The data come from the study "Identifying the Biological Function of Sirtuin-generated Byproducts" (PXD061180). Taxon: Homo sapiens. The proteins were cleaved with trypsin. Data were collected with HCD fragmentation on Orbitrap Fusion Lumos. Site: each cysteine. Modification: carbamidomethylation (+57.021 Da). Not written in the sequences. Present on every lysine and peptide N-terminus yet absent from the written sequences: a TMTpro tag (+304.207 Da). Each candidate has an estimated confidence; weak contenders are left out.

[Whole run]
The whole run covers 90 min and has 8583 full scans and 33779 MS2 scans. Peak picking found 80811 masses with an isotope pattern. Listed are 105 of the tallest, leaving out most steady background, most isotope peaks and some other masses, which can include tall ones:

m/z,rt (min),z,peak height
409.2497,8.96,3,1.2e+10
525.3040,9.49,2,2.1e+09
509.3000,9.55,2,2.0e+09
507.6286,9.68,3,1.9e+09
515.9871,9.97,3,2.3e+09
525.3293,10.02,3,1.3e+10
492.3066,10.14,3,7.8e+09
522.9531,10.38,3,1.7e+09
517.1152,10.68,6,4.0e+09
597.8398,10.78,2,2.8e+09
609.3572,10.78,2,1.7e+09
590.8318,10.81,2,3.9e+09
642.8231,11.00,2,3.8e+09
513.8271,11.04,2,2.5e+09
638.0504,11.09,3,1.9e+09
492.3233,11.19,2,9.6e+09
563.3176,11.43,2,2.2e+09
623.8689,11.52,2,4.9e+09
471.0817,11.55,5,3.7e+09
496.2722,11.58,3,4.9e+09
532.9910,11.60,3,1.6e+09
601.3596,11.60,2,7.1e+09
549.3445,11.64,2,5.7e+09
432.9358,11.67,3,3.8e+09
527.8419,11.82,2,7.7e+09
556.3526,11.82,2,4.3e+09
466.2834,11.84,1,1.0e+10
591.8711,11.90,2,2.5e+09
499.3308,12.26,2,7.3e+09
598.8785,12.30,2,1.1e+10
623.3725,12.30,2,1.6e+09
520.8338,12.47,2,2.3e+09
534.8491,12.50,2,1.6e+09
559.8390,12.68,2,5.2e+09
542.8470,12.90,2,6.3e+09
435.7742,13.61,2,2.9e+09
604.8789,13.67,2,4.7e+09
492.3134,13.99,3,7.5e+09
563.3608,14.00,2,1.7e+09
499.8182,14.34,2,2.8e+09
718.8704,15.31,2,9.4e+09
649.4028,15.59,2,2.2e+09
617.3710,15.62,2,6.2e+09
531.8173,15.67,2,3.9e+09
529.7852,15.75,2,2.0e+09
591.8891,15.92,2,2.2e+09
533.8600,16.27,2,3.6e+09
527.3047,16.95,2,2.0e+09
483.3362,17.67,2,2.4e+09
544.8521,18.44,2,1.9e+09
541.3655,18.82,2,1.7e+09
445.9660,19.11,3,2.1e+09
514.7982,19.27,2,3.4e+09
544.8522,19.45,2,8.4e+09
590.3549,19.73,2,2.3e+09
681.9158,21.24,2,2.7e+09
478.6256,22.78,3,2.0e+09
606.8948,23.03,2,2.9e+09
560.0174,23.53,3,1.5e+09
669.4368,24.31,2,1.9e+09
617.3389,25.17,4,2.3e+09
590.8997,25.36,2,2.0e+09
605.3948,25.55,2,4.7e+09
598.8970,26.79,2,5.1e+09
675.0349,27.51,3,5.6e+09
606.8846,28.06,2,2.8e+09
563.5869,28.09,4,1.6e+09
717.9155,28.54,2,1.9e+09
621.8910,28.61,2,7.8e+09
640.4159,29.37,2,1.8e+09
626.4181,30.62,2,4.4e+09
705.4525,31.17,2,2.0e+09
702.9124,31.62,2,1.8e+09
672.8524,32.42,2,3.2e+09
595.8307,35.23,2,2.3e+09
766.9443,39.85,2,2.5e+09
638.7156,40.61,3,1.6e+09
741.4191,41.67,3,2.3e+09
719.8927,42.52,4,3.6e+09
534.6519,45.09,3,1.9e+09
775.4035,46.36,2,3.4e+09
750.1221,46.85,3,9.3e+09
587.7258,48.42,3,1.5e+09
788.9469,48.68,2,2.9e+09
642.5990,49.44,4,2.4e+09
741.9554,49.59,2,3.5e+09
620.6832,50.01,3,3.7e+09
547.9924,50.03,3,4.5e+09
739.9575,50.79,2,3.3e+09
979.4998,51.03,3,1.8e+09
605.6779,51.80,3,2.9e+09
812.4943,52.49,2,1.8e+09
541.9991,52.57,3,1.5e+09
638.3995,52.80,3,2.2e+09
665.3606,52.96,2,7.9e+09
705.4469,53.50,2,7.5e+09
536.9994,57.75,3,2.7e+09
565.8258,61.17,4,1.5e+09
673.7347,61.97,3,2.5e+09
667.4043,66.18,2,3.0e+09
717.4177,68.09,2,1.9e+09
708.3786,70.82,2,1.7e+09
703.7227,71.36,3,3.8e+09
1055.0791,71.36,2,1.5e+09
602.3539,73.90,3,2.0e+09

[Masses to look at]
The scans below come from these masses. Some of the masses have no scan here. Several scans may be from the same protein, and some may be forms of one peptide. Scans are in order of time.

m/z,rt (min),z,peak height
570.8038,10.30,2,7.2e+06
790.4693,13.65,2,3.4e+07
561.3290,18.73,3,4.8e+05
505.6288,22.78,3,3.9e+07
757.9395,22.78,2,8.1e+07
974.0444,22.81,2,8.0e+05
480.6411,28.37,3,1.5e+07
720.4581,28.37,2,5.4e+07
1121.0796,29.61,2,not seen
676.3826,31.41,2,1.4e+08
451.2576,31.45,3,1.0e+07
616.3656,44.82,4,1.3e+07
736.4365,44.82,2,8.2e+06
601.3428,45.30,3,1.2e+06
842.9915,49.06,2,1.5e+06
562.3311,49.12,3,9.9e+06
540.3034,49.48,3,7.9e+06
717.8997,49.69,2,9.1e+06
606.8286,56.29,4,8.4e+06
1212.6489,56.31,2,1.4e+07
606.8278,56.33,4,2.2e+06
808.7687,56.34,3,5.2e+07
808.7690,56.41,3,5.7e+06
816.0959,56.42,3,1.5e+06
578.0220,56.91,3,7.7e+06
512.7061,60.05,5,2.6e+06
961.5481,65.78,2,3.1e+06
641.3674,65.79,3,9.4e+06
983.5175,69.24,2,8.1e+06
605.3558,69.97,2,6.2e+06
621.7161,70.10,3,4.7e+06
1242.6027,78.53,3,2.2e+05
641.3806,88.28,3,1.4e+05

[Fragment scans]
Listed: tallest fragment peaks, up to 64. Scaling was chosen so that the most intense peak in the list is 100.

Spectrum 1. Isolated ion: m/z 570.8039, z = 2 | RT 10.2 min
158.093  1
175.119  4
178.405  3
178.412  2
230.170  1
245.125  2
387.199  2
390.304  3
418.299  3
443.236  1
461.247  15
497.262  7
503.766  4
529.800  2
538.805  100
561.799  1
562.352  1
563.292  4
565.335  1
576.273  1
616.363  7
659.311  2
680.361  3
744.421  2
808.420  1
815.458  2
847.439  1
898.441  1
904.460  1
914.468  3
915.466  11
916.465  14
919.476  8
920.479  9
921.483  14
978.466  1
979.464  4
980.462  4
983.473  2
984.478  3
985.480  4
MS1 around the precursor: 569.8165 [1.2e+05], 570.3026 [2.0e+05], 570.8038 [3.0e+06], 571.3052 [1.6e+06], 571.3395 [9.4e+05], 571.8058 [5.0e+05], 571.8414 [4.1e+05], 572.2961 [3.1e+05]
Sequence: LM[+15.9949]DQASR
Estimated probability: 90%
Marked peaks:
175.119: y1
461.247: y4
576.273: y5
418.299: b1
565.335: b2
680.361: b3
808.420: b4
158.093: y1-NH3
245.125: y2-NH3
443.236: y4-H2O
659.311: y6-CH4SO
616.363: b3-CH4SO
744.421: b4-CH4SO
815.458: b5-CH4SO
390.304: a1
538.805: precursor-CH4SO^2
561.799: precursor-H2O^2

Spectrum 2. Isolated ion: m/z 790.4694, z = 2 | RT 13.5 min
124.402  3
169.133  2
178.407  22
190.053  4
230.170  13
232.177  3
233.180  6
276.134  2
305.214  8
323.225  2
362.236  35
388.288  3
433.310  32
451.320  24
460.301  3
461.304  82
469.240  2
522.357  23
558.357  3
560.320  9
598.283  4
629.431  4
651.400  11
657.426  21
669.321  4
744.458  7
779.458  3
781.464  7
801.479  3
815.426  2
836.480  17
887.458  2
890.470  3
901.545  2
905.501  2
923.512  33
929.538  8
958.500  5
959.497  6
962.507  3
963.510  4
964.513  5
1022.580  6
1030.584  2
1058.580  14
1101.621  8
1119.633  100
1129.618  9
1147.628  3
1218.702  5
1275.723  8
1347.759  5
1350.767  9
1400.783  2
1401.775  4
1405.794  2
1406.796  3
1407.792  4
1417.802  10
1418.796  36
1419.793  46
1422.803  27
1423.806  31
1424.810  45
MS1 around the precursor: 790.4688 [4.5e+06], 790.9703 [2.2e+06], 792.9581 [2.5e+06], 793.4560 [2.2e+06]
Sequence: GVPVSGQEAK
Estimated probability: 99%
Marked peaks:
451.320: y1
522.357: y2
651.400: y3
779.458: y4
836.480: y5
923.512: y6
1022.580: y7
1119.633: y8
560.320: y8^2
1218.702: y9
362.236: b1
461.304: b2
558.357: b3
657.426: b4
744.458: b5
801.479: b6
929.538: b7
1058.580: b8
1129.618: b9
905.501: y6-H2O
1101.621: y8-H2O
433.310: a2
629.431: a4
901.545: a7
1030.584: a8
781.464: precursor-H2O^2
469.240: int PVSGQ
598.283: int PVSGQE
305.214: intact tag

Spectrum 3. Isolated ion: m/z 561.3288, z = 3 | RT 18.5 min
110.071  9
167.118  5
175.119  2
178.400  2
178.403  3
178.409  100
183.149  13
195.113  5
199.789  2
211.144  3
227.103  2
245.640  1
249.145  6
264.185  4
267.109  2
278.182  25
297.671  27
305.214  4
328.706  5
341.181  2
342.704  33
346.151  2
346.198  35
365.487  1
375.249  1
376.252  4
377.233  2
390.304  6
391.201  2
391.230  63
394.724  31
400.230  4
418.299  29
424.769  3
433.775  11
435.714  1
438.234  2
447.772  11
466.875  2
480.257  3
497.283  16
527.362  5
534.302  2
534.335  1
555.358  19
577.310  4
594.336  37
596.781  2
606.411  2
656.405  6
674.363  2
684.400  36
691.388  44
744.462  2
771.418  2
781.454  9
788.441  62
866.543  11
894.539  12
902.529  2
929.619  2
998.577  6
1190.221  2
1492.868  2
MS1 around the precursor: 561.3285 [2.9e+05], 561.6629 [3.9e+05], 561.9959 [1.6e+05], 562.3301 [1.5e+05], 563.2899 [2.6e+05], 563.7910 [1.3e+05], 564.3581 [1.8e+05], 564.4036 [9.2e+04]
Sequence: IHEPLPPPPPQR
Estimated probability: 99%
Marked peaks:
175.119: y1
400.230: y3
497.283: y4
249.145: y4^2
594.336: y5
297.671: y5^2
691.388: y6
346.198: y6^2
788.441: y7
394.724: y7^2
998.577: y9
418.299: b1
555.358: b2
278.182: b2^2
684.400: b3
342.704: b3^2
781.454: b4
391.230: b4^2
894.539: b5
447.772: b5^2
480.257: y4-NH3
577.310: y5-NH3
674.363: y6-NH3
771.418: y7-NH3
390.304: a1
527.362: a2
656.405: a3
866.543: a5
167.118: int PP-CO
183.149: int PL-CO
195.113: int PP
211.144: int PL
227.103: int EP
267.109: int HE
110.071: Imm-H
305.214: intact tag

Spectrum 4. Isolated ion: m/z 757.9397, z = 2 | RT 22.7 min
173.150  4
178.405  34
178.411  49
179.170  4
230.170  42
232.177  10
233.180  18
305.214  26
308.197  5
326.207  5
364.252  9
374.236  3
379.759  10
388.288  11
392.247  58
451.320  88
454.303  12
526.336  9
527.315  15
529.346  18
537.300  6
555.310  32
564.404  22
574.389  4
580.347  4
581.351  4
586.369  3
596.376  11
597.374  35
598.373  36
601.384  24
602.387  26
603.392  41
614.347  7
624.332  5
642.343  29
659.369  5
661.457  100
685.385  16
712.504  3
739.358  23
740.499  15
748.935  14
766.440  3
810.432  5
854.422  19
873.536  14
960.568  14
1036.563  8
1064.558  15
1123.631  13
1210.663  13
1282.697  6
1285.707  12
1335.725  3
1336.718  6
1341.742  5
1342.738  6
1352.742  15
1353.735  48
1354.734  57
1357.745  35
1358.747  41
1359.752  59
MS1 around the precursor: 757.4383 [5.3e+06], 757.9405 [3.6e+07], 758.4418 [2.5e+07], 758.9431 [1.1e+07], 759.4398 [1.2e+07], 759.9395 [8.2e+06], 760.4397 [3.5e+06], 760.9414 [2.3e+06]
Sequence: SYSDPPLK
Estimated probability: 99%
Marked peaks:
451.320: y1
564.404: y2
661.457: y3
379.759: y4^2
873.536: y5
960.568: y6
1123.631: y7
392.247: b1
555.310: b2
642.343: b3
854.422: b5
1064.558: b7
740.499: y4-H2O
537.300: b2-H2O
624.332: b3-H2O
739.358: b4-H2O
364.252: a1
527.315: a2
614.347: a3
1036.563: a7
748.935: precursor-H2O^2
308.197: int PPL
305.214: intact tag

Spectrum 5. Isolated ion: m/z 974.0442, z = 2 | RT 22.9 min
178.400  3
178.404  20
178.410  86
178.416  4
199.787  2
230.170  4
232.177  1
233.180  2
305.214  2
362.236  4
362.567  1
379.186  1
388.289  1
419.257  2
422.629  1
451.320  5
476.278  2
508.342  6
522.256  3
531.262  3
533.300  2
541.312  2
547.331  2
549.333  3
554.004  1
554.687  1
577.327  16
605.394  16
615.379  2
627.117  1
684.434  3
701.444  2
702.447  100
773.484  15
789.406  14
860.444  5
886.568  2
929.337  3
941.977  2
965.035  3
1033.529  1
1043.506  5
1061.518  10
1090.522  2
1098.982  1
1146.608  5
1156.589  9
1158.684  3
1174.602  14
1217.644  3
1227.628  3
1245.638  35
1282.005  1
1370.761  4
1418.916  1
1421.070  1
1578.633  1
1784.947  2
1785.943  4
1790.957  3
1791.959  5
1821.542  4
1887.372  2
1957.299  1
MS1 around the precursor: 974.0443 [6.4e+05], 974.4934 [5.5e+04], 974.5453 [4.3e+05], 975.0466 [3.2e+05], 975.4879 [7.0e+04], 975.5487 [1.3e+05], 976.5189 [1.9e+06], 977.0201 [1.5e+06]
Sequence: GGGTPDANSLAPPGK
Estimated probability: 99%
Marked peaks:
451.320: y1
508.342: y2
605.394: y3
702.447: y4
773.484: y5
886.568: y6
1158.684: y9
1370.761: y11
362.236: b1
419.257: b2
476.278: b3
577.327: b4
789.406: b6
860.444: b7
1061.518: b9
1174.602: b10
1245.638: b11
684.434: y4-H2O
1043.506: b9-H2O
1156.589: b10-H2O
1227.628: b11-H2O
549.333: a4
1033.529: a9
1146.608: a10
1217.644: a11
965.035: precursor-H2O^2
305.214: intact tag

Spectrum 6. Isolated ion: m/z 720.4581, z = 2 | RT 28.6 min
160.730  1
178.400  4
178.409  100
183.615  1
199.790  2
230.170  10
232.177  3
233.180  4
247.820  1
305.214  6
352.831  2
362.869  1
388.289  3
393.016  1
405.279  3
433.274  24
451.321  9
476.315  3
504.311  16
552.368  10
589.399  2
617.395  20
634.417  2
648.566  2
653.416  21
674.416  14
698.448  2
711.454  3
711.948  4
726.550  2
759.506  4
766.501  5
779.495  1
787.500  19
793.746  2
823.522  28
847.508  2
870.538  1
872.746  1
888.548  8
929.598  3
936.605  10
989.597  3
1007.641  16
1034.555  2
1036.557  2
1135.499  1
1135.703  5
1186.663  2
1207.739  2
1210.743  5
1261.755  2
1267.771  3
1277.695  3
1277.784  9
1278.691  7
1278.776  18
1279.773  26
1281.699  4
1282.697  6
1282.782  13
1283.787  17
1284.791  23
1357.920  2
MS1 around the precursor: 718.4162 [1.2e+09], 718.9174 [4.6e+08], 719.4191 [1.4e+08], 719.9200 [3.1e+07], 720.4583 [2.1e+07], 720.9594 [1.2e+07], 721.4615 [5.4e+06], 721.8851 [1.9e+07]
Sequence: QALGITTK
Estimated probability: 99%
Marked peaks:
451.321: y1
552.368: y2
653.416: y3
766.501: y4
823.522: y5
936.605: y6
1007.641: y7
433.274: b1
504.311: b2
617.395: b3
674.416: b4
787.500: b5
888.548: b6
989.597: b7
870.538: b6-H2O
405.279: a1
476.315: a2
589.399: a3
759.506: a5
711.454: precursor-H2O^2
711.948: precursor-NH3^2
305.214: intact tag

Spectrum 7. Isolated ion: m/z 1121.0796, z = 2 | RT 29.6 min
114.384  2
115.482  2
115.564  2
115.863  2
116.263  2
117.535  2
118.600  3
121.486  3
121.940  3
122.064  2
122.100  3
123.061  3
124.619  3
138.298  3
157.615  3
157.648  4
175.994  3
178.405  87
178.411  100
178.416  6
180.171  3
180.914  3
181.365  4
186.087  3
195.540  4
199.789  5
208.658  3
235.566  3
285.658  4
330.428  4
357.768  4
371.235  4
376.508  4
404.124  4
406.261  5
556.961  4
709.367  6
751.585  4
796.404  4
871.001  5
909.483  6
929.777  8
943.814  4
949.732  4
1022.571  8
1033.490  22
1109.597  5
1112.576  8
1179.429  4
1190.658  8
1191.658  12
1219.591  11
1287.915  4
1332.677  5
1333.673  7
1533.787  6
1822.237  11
Sequence: TSSESIISVPASSTSGSPSR
Estimated probability: 90%
Marked peaks:
1033.490: y11
1219.591: y13
1332.677: y14
406.261: b1
709.367: b4
796.404: b5
909.483: b6
1022.571: b7
1109.597: b8
1190.658: b9-H2O
1112.576: precursor-NH3^2
1333.673: y14 iso1

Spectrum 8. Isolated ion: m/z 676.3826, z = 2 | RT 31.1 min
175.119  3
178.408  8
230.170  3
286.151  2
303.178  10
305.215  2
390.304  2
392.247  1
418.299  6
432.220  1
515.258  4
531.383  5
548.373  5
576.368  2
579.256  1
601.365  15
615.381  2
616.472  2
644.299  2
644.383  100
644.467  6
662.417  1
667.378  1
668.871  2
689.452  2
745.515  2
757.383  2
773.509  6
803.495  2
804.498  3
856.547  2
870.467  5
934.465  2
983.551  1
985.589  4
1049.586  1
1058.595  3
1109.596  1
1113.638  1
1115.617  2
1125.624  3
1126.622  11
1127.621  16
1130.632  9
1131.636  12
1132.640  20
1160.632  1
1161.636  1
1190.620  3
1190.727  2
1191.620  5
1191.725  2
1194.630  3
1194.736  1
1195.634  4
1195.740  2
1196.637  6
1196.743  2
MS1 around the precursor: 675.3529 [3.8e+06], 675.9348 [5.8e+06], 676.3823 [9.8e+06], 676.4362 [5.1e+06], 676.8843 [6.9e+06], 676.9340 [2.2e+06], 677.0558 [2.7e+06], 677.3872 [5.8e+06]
Sequence: LLIEM[+15.9949]EQR
Estimated probability: 99%
Marked peaks:
175.119: y1
303.178: y2
432.220: y3
579.256: y4
934.465: y7
418.299: b1
531.383: b2
644.467: b3
773.509: b4
1049.586: b6
286.151: y2-NH3
515.258: y4-CH4SO
644.299: y5-CH4SO
757.383: y6-CH4SO
870.467: y7-CH4SO
856.547: b5-CH4SO
985.589: b6-CH4SO
390.304: a1
616.472: a3
745.515: a4
644.383: precursor-CH4SO^2
667.378: precursor-H2O^2
305.215: intact tag

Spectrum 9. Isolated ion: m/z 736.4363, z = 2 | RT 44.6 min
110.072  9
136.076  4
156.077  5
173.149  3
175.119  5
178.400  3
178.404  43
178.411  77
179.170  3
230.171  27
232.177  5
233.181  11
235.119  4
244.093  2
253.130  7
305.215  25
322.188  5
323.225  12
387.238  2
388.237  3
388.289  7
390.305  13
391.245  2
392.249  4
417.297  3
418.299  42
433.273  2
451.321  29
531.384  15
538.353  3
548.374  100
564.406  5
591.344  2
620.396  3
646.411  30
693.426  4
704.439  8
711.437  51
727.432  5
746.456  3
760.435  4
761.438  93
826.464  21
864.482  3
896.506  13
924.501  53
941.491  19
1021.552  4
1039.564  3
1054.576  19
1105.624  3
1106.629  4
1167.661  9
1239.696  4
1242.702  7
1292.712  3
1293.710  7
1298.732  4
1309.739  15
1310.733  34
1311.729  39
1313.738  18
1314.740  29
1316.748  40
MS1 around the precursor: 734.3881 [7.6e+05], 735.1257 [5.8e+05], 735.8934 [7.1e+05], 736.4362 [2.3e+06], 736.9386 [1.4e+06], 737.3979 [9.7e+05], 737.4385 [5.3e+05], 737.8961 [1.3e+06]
Sequence: LLDDYPK
Estimated probability: 99%
Marked peaks:
451.321: y1
548.374: y2
711.437: y3
826.464: y4
941.491: y5
1054.576: y6
418.299: b1
531.384: b2
646.411: b3
761.438: b4
924.501: b5
1021.552: b6
693.426: y3-H2O
390.305: a1
896.506: a5
727.432: precursor-H2O^2
136.076: Imm-Y
305.215: intact tag

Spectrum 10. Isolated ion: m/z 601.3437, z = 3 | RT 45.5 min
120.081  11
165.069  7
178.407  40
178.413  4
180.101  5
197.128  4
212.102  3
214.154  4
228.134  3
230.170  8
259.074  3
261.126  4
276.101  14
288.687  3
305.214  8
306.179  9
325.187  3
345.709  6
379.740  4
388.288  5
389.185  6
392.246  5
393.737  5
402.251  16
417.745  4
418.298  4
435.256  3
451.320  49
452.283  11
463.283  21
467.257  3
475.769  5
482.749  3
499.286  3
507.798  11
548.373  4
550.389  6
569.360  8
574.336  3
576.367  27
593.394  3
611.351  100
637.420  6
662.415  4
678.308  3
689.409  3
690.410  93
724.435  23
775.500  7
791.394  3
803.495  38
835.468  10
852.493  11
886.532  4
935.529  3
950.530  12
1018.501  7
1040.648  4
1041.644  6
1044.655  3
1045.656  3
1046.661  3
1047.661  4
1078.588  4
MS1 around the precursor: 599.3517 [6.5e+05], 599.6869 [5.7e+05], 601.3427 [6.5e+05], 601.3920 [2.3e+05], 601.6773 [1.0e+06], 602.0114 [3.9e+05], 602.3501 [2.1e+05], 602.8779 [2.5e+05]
Sequence: SALNLM[+15.9949]QICK
Estimated probability: 99%
Marked peaks:
451.320: y1
611.351: y2
306.179: y2^2
724.435: y3
852.493: y4
392.246: b1
463.283: b2
576.367: b3
690.410: b4
803.495: b5
950.530: b6
1078.588: b7
835.468: y4-NH3
935.529: y5-CH4SO
886.532: b6-CH4SO
548.373: a3
662.415: a4
775.500: a5
228.134: int LN
261.126: int LM[+15.9949]
276.101: int M[+15.9949]Q
389.185: int LM[+15.9949]Q
305.214: intact tag

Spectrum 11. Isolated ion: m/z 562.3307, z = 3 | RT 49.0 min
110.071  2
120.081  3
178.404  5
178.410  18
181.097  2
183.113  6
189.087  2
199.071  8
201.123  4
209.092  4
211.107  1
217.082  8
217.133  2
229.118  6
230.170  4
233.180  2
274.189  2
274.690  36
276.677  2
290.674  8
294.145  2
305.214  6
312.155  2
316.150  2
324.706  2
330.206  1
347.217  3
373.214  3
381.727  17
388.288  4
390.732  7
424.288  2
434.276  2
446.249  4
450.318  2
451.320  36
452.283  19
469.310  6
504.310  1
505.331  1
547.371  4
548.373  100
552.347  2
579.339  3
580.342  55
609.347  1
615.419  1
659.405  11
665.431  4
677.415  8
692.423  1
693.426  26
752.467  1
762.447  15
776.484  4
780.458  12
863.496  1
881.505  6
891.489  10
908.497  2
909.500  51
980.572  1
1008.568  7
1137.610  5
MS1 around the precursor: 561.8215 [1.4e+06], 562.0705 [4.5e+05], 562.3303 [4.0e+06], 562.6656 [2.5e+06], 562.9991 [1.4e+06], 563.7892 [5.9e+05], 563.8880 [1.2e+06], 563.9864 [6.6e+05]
Sequence: FQISEVEPK
Estimated probability: 99%
Marked peaks:
451.320: y1
548.373: y2
274.690: y2^2
677.415: y3
776.484: y4
452.283: b1
580.342: b2
693.426: b3
780.458: b4
909.500: b5
1008.568: b6
1137.610: b7
659.405: y3-H2O
330.206: y3-H2O^2
762.447: b4-H2O
891.489: b5-H2O
424.288: a1
552.347: a2
665.431: a3
752.467: a4
881.505: a5
980.572: a6
183.113: int IS-H2O
189.087: int SE-CO
199.071: int SE-H2O
201.123: int IS
211.107: int EV-H2O
217.082: int SE
229.118: int EV
316.150: int SEV
120.081: Imm-F
305.214: intact tag

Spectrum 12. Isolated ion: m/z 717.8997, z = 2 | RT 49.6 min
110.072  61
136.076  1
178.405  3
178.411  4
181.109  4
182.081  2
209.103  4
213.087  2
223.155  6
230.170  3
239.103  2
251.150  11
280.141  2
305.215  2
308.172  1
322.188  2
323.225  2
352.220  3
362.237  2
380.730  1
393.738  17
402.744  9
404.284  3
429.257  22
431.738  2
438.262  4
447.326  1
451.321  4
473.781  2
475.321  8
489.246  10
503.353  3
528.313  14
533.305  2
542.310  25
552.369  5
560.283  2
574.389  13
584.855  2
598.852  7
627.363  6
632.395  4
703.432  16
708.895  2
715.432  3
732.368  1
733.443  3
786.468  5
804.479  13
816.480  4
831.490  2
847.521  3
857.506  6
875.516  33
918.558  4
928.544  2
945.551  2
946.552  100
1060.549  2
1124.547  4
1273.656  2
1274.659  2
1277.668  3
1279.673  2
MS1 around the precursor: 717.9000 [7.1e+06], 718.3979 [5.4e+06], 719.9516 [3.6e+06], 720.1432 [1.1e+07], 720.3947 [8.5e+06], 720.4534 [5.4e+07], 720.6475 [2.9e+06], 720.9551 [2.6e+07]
Sequence: GLVETAAHLGY
Estimated probability: 99%
Marked peaks:
182.081: y1
239.103: y2
489.246: y4
560.283: y5
732.368: y7
362.237: b1
475.321: b2
574.389: b3
703.432: b4
804.479: b5
875.516: b6
946.552: b7
542.310: b8^2
598.852: b9^2
627.363: b10^2
786.468: b5-H2O
857.506: b6-H2O
928.544: b7-H2O
533.305: b8-H2O^2
447.326: a2
847.521: a6
918.558: a7
708.895: precursor-H2O^2
181.109: int AH-CO
209.103: int AH
223.155: int HL-CO
251.150: int HL
280.141: int AAH
308.172: int HLG
322.188: int AHL
110.072: Imm-H
136.076: Imm-Y
305.215: intact tag

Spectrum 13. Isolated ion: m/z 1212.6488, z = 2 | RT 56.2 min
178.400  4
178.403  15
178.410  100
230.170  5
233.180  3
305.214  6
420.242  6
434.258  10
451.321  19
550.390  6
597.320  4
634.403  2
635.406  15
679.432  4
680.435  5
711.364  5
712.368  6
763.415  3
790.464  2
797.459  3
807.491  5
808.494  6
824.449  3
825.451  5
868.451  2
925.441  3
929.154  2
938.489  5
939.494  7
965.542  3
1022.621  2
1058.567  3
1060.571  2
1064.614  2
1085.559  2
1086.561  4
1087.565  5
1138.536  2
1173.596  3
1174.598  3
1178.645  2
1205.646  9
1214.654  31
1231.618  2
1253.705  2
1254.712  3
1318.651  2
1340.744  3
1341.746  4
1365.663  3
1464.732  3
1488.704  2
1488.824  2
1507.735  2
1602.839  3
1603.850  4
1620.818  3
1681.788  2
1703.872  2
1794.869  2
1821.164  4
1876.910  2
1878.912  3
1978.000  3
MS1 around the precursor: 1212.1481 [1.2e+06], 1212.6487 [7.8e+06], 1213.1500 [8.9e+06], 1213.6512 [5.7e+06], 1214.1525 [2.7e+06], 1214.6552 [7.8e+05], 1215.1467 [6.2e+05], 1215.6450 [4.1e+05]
Sequence: EYNLNFSGSSTIQEVK
Estimated probability: 99%
Marked peaks:
451.321: y1
550.390: y2
679.432: y3
807.491: y4
434.258: b1
597.320: b2
711.364: b3
824.449: b4
938.489: b5
1085.559: b6
790.464: y4-NH3
305.214: intact tag

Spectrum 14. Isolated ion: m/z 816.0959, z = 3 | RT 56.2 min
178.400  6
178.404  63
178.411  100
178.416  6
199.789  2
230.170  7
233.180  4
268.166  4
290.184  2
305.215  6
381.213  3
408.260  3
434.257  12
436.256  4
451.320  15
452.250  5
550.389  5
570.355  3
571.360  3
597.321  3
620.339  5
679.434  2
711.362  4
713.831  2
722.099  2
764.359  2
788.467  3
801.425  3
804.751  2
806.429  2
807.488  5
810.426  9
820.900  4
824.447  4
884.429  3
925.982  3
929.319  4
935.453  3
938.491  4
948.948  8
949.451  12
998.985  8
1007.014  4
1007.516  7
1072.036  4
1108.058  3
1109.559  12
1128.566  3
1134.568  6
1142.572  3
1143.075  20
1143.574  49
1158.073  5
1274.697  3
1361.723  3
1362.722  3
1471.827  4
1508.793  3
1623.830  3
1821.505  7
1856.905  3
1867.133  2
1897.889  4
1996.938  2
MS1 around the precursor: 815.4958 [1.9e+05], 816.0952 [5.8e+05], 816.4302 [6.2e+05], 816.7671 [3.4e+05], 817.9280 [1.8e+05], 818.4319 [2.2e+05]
Sequence: no reliable match

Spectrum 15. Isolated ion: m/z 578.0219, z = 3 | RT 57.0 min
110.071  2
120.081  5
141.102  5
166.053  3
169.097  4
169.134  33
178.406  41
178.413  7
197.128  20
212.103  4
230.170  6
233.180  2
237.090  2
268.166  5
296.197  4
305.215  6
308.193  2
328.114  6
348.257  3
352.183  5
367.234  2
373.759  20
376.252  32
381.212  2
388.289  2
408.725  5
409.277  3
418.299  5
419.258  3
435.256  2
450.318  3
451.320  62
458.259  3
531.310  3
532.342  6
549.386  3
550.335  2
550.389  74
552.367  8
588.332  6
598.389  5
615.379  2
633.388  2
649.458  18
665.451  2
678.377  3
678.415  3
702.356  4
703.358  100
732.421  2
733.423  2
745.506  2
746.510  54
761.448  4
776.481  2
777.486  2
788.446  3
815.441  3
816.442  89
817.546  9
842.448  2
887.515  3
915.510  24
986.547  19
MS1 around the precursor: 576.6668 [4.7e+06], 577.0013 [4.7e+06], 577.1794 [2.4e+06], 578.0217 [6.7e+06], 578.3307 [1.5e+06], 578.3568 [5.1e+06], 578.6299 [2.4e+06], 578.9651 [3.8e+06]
Sequence: APDDLVAPVVK
Estimated probability: 99%
Marked peaks:
451.320: y1
550.389: y2
649.458: y3
746.510: y4
373.759: y4^2
817.546: y5
409.277: y5^2
376.252: b1
588.332: b3
703.358: b4
816.442: b5
915.510: b6
986.547: b7
348.257: a1
788.446: a5
887.515: a6
141.102: int AP-CO
169.097: int AP
169.134: int PV-CO
197.128: int PV
268.166: int VAP
296.197: int PVV
328.114: int PDD
367.234: int VAPV
305.215: intact tag

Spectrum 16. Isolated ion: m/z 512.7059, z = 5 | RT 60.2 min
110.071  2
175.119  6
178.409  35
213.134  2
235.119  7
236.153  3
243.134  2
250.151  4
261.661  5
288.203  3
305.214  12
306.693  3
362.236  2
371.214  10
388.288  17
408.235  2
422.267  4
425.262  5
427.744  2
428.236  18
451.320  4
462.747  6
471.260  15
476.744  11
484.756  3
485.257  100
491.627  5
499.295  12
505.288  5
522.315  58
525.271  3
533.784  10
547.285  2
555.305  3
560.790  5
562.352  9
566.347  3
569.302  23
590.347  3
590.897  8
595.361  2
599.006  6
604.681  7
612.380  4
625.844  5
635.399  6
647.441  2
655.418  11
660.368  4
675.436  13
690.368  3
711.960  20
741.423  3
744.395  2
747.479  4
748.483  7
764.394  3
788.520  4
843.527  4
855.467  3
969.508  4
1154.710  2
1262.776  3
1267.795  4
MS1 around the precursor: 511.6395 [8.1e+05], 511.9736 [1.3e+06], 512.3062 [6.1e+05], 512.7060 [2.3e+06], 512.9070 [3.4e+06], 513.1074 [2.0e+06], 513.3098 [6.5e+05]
Sequence: GHLENNPALEKLLPHIR
Estimated probability: 99%
Marked peaks:
175.119: y1
288.203: y2
425.262: y3
213.134: y3^2
522.315: y4
261.661: y4^2
635.399: y5
748.483: y6
590.897: y7^2
655.418: y8^2
711.960: y9^2
747.479: y10^2
362.236: b1
499.295: b2
250.151: b2^2
612.380: b3
306.693: b3^2
741.423: b4
371.214: b4^2
855.467: b5
428.236: b5^2
969.508: b6
485.257: b6^2
533.784: b7^2
569.302: b8^2
625.844: b9^2
690.368: b10^2
604.681: b11^3
408.235: y3-NH3
505.288: y4-NH3
476.744: b6-NH3^2
525.271: b7-NH3^2
560.790: b8-NH3^2
235.119: int PH
243.134: int LE
562.352: int EK
675.436: int LEK
788.520: int LEKL
843.527: int PALEK
110.071: Imm-H
305.214: intact tag

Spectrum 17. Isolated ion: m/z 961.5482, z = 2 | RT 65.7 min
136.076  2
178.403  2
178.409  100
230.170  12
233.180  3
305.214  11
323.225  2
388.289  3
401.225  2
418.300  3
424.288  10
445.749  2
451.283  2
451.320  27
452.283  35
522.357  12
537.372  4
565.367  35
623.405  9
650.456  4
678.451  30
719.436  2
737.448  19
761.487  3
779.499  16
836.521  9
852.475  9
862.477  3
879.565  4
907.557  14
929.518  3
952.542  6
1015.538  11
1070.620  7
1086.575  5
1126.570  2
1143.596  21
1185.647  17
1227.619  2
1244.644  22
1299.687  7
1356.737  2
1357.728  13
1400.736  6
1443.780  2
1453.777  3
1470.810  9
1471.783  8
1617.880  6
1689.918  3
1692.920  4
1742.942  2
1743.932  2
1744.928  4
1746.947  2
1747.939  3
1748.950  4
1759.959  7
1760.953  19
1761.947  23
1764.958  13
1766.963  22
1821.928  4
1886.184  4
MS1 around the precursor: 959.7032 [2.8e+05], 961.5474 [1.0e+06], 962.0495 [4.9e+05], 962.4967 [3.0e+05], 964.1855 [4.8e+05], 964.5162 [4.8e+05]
Sequence: FLLTGAYDNTAK
Estimated probability: 99%
Marked peaks:
451.320: y1
522.357: y2
623.405: y3
737.448: y4
852.475: y5
1015.538: y6
1086.575: y7
1143.596: y8
1244.644: y9
1357.728: y10
1470.810: y11
452.283: b1
565.367: b2
678.451: b3
779.499: b4
836.521: b5
907.557: b6
1070.620: b7
1185.647: b8
1299.687: b9
1400.736: b10
1471.783: b11
719.436: y4-H2O
1126.570: y8-NH3
1227.619: y9-NH3
761.487: b4-H2O
1453.777: b11-H2O
424.288: a1
537.372: a2
650.456: a3
879.565: a6
1443.780: a11
952.542: precursor-H2O^2
136.076: Imm-Y
305.214: intact tag

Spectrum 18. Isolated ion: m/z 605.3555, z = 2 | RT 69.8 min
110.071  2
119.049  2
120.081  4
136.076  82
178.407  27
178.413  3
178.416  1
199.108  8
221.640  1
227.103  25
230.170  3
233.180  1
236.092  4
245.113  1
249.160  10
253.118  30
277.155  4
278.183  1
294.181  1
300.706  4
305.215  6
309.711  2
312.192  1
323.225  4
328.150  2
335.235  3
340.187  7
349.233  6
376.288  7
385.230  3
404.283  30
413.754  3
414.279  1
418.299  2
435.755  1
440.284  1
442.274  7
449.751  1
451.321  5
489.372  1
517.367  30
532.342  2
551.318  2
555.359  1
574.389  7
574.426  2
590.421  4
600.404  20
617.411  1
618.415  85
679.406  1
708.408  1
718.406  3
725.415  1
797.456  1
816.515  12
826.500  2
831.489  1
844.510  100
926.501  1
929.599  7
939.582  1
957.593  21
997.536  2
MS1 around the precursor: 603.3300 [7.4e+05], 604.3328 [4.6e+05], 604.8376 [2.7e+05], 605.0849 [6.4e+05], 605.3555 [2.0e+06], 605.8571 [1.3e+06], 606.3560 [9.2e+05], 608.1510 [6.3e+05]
Sequence: VLTPELYA
Estimated probability: 95%
Marked peaks:
253.118: y2
404.283: b1
517.367: b2
618.415: b3
844.510: b5
957.593: b6
600.404: b3-H2O
826.500: b5-H2O
939.582: b6-H2O
376.288: a1
489.372: a2
590.421: a3
816.515: a5
929.599: a6
199.108: int TP
227.103: int PE
249.160: int LY-CO
277.155: int LY
294.181: int LTP-H2O
312.192: int LTP
328.150: int TPE
340.187: int PEL
136.076: Imm-Y
305.215: intact tag

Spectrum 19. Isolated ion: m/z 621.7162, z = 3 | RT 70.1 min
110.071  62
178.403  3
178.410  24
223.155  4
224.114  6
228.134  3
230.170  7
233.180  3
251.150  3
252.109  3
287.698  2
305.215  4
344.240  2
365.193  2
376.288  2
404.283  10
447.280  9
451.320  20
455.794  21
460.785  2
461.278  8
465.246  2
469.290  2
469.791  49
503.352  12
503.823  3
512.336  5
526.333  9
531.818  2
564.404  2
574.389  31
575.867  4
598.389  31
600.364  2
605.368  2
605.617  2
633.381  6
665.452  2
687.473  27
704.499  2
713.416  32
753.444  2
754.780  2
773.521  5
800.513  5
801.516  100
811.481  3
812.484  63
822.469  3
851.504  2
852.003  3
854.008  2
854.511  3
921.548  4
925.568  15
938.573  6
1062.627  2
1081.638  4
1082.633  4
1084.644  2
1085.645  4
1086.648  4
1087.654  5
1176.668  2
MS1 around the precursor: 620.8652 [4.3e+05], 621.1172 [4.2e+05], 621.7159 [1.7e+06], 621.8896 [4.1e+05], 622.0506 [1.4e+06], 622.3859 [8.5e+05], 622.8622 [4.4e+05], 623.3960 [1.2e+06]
Sequence: VVAINHIVDFK
Estimated probability: 99%
Marked peaks:
451.320: y1
598.389: y2
713.416: y3
812.484: y4
925.568: y5
1062.627: y6
531.818: y6^2
1176.668: y7
404.283: b1
503.352: b2
574.389: b3
687.473: b4
801.516: b5
938.573: b6
469.791: b6^2
526.333: b7^2
575.867: b8^2
633.381: b9^2
921.548: b6-NH3
460.785: b6-H2O^2
461.278: b6-NH3^2
376.288: a1
773.521: a5
223.155: int HI-CO
224.114: int NH-CO
228.134: int IN
251.150: int HI
252.109: int NH
365.193: int INH
465.246: int HIVD
110.071: Imm-H
305.215: intact tag

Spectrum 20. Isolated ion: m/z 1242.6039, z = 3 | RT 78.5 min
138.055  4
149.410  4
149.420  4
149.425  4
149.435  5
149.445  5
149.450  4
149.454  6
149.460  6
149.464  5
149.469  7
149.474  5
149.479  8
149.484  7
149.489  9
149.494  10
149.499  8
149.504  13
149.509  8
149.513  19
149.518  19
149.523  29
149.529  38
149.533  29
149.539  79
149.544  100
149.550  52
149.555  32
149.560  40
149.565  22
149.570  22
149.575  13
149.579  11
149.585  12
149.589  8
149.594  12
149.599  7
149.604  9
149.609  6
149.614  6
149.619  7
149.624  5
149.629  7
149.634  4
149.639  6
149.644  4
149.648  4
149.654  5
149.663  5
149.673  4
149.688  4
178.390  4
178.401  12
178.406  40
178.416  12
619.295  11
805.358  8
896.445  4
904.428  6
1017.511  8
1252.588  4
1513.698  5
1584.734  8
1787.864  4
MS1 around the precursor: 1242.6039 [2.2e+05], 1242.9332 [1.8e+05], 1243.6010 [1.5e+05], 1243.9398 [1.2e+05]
Sequence: FGSNGEGNGQFNAPTGVAVDSNGNIIVADWGNSR
Estimated probability: 90%
Marked peaks:
619.295: y5
805.358: y7
904.428: y8
1017.511: y9
1787.864: y17
896.445: b6
1252.588: b10
1513.698: b12
1584.734: b13

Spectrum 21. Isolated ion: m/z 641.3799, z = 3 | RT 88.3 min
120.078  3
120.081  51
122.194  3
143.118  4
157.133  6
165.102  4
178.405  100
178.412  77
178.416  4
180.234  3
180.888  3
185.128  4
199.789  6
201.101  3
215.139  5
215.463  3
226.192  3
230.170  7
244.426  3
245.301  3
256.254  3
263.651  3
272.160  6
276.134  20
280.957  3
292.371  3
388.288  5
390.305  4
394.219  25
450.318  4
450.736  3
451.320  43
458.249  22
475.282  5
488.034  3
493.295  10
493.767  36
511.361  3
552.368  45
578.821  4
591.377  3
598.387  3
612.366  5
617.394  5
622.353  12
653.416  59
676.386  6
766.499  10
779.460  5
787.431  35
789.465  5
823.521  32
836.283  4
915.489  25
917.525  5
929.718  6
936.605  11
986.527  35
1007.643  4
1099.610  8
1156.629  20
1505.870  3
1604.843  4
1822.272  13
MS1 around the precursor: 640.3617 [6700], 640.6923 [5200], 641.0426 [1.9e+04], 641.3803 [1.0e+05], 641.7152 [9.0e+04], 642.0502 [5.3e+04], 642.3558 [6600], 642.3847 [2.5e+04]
Against scan 6, the neutral mass is about 482.22 Da heavier. The peaks in common include scan 6's y1, y2, y3, y4, y5, y6 and y7. Moved by the same mass: scan 6's b1 to 915.489 (b5 here), b2 to 986.527 (b6 here), b3 to 1099.610 (b7 here), b4 to 1156.629 (b8 here).
Sequence: TSFFQALGITTK
Estimated probability: 99%
Marked peaks:
451.320: y1
552.368: y2
653.416: y3
766.499: y4
823.521: y5
936.605: y6
1007.643: y7
493.295: b2
787.431: b4
915.489: b5
986.527: b6
1099.610: b7
1156.629: b8
475.282: b2-H2O
622.353: b3-H2O
612.366: a3
157.133: int AL-CO
185.128: int AL
215.139: int IT
272.160: int GIT
276.134: int FQ
120.081: Imm-F

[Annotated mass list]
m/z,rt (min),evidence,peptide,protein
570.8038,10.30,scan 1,LM[+15.9949]DQASR,NAA10 (or a close relative)
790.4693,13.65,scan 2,GVPVSGQEAK,ARHGEF5 (or a close relative)
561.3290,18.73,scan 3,IHEPLPPPPPQR,ARHGEF5
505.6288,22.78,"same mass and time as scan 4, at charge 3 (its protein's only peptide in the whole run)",SYSDPPLK,HNRNPF (rests on one peptide)
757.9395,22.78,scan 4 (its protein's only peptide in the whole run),SYSDPPLK,HNRNPF (rests on one peptide)
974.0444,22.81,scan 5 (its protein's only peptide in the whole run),GGGTPDANSLAPPGK,PYGO2 (rests on one peptide)
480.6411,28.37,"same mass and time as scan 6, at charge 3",QALGITTK,RPLP0 (or a close relative)
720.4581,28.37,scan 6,QALGITTK,RPLP0 (or a close relative)
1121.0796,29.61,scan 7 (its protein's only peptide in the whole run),TSSESIISVPASSTSGSPSR,ABLIM2 (rests on one peptide)
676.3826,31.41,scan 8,LLIEM[+15.9949]EQR,CKB
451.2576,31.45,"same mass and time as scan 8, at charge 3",LLIEM[+15.9949]EQR,CKB
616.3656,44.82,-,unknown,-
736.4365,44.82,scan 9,LLDDYPK,RPLP0 (or a close relative)
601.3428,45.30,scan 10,SALNLM[+15.9949]QICK,RPP30
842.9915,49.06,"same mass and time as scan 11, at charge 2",FQISEVEPK,NAA10 (or a close relative)
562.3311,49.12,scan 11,FQISEVEPK,NAA10 (or a close relative)
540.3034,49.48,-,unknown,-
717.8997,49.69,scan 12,GLVETAAHLGY,RPP30
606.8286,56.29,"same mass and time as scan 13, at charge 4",EYNLNFSGSSTIQEVK,FAF1
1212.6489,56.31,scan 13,EYNLNFSGSSTIQEVK,FAF1
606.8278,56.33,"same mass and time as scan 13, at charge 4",EYNLNFSGSSTIQEVK,FAF1
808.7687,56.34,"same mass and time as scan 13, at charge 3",EYNLNFSGSSTIQEVK,FAF1
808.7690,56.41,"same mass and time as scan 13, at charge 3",EYNLNFSGSSTIQEVK,FAF1
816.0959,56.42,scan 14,unknown,-
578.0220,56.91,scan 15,APDDLVAPVVK,PRPF4
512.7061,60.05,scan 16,GHLENNPALEKLLPHIR,RPLP0
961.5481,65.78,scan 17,FLLTGAYDNTAK,PRPF4
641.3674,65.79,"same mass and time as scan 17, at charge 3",FLLTGAYDNTAK,PRPF4
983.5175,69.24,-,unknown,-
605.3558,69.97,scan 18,VLTPELYA,CKB
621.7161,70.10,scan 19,VVAINHIVDFK,RPP30
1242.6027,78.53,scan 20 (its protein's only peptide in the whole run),FGSNGEGNGQFNAPTGVAVDSNGNIIVADWGNSR,TRIM2 (rests on one peptide)
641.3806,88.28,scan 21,TSFFQALGITTK,RPLP0 (or a close relative)

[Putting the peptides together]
- Scans 1 and 11: 2 peptides of N-alpha-acetyltransferase 10 (NAA10, P41227). These scans cover residues 90-96 and 128-136 of its 235 residues. Each could also come from a close relative.
- Scans 2 and 3: 2 peptides of Rho guanine nucleotide exchange factor 5 (ARHGEF5, Q12774). These scans cover residues 368-377 and 721-732 of its 1597 residues. 1 of the peptides could also come from a close relative.
- Scans 6, 9, 16 and 21: 4 peptides of Large ribosomal subunit protein uL10 (RPLP0, P05388). These scans cover residues 20-26, 67-83 and 135-146 of its 317 residues. 3 of the peptides could also come from a close relative.
- Scans 8 and 18: 2 peptides of Creatine kinase B-type (CKB, P12277). These scans cover residues 33-40 and 359-366 of its 381 residues.
- Scans 10, 12 and 19: 3 peptides of Ribonuclease P protein subunit p30 (RPP30, P78346). These scans cover residues 20-30, 32-42 and 172-181 of its 268 residues.
- Scans 15 and 17: 2 peptides of U4/U6 small nuclear ribonucleoprotein Prp4 (PRPF4, O43172). These scans cover residues 16-26 and 464-475 of its 522 residues.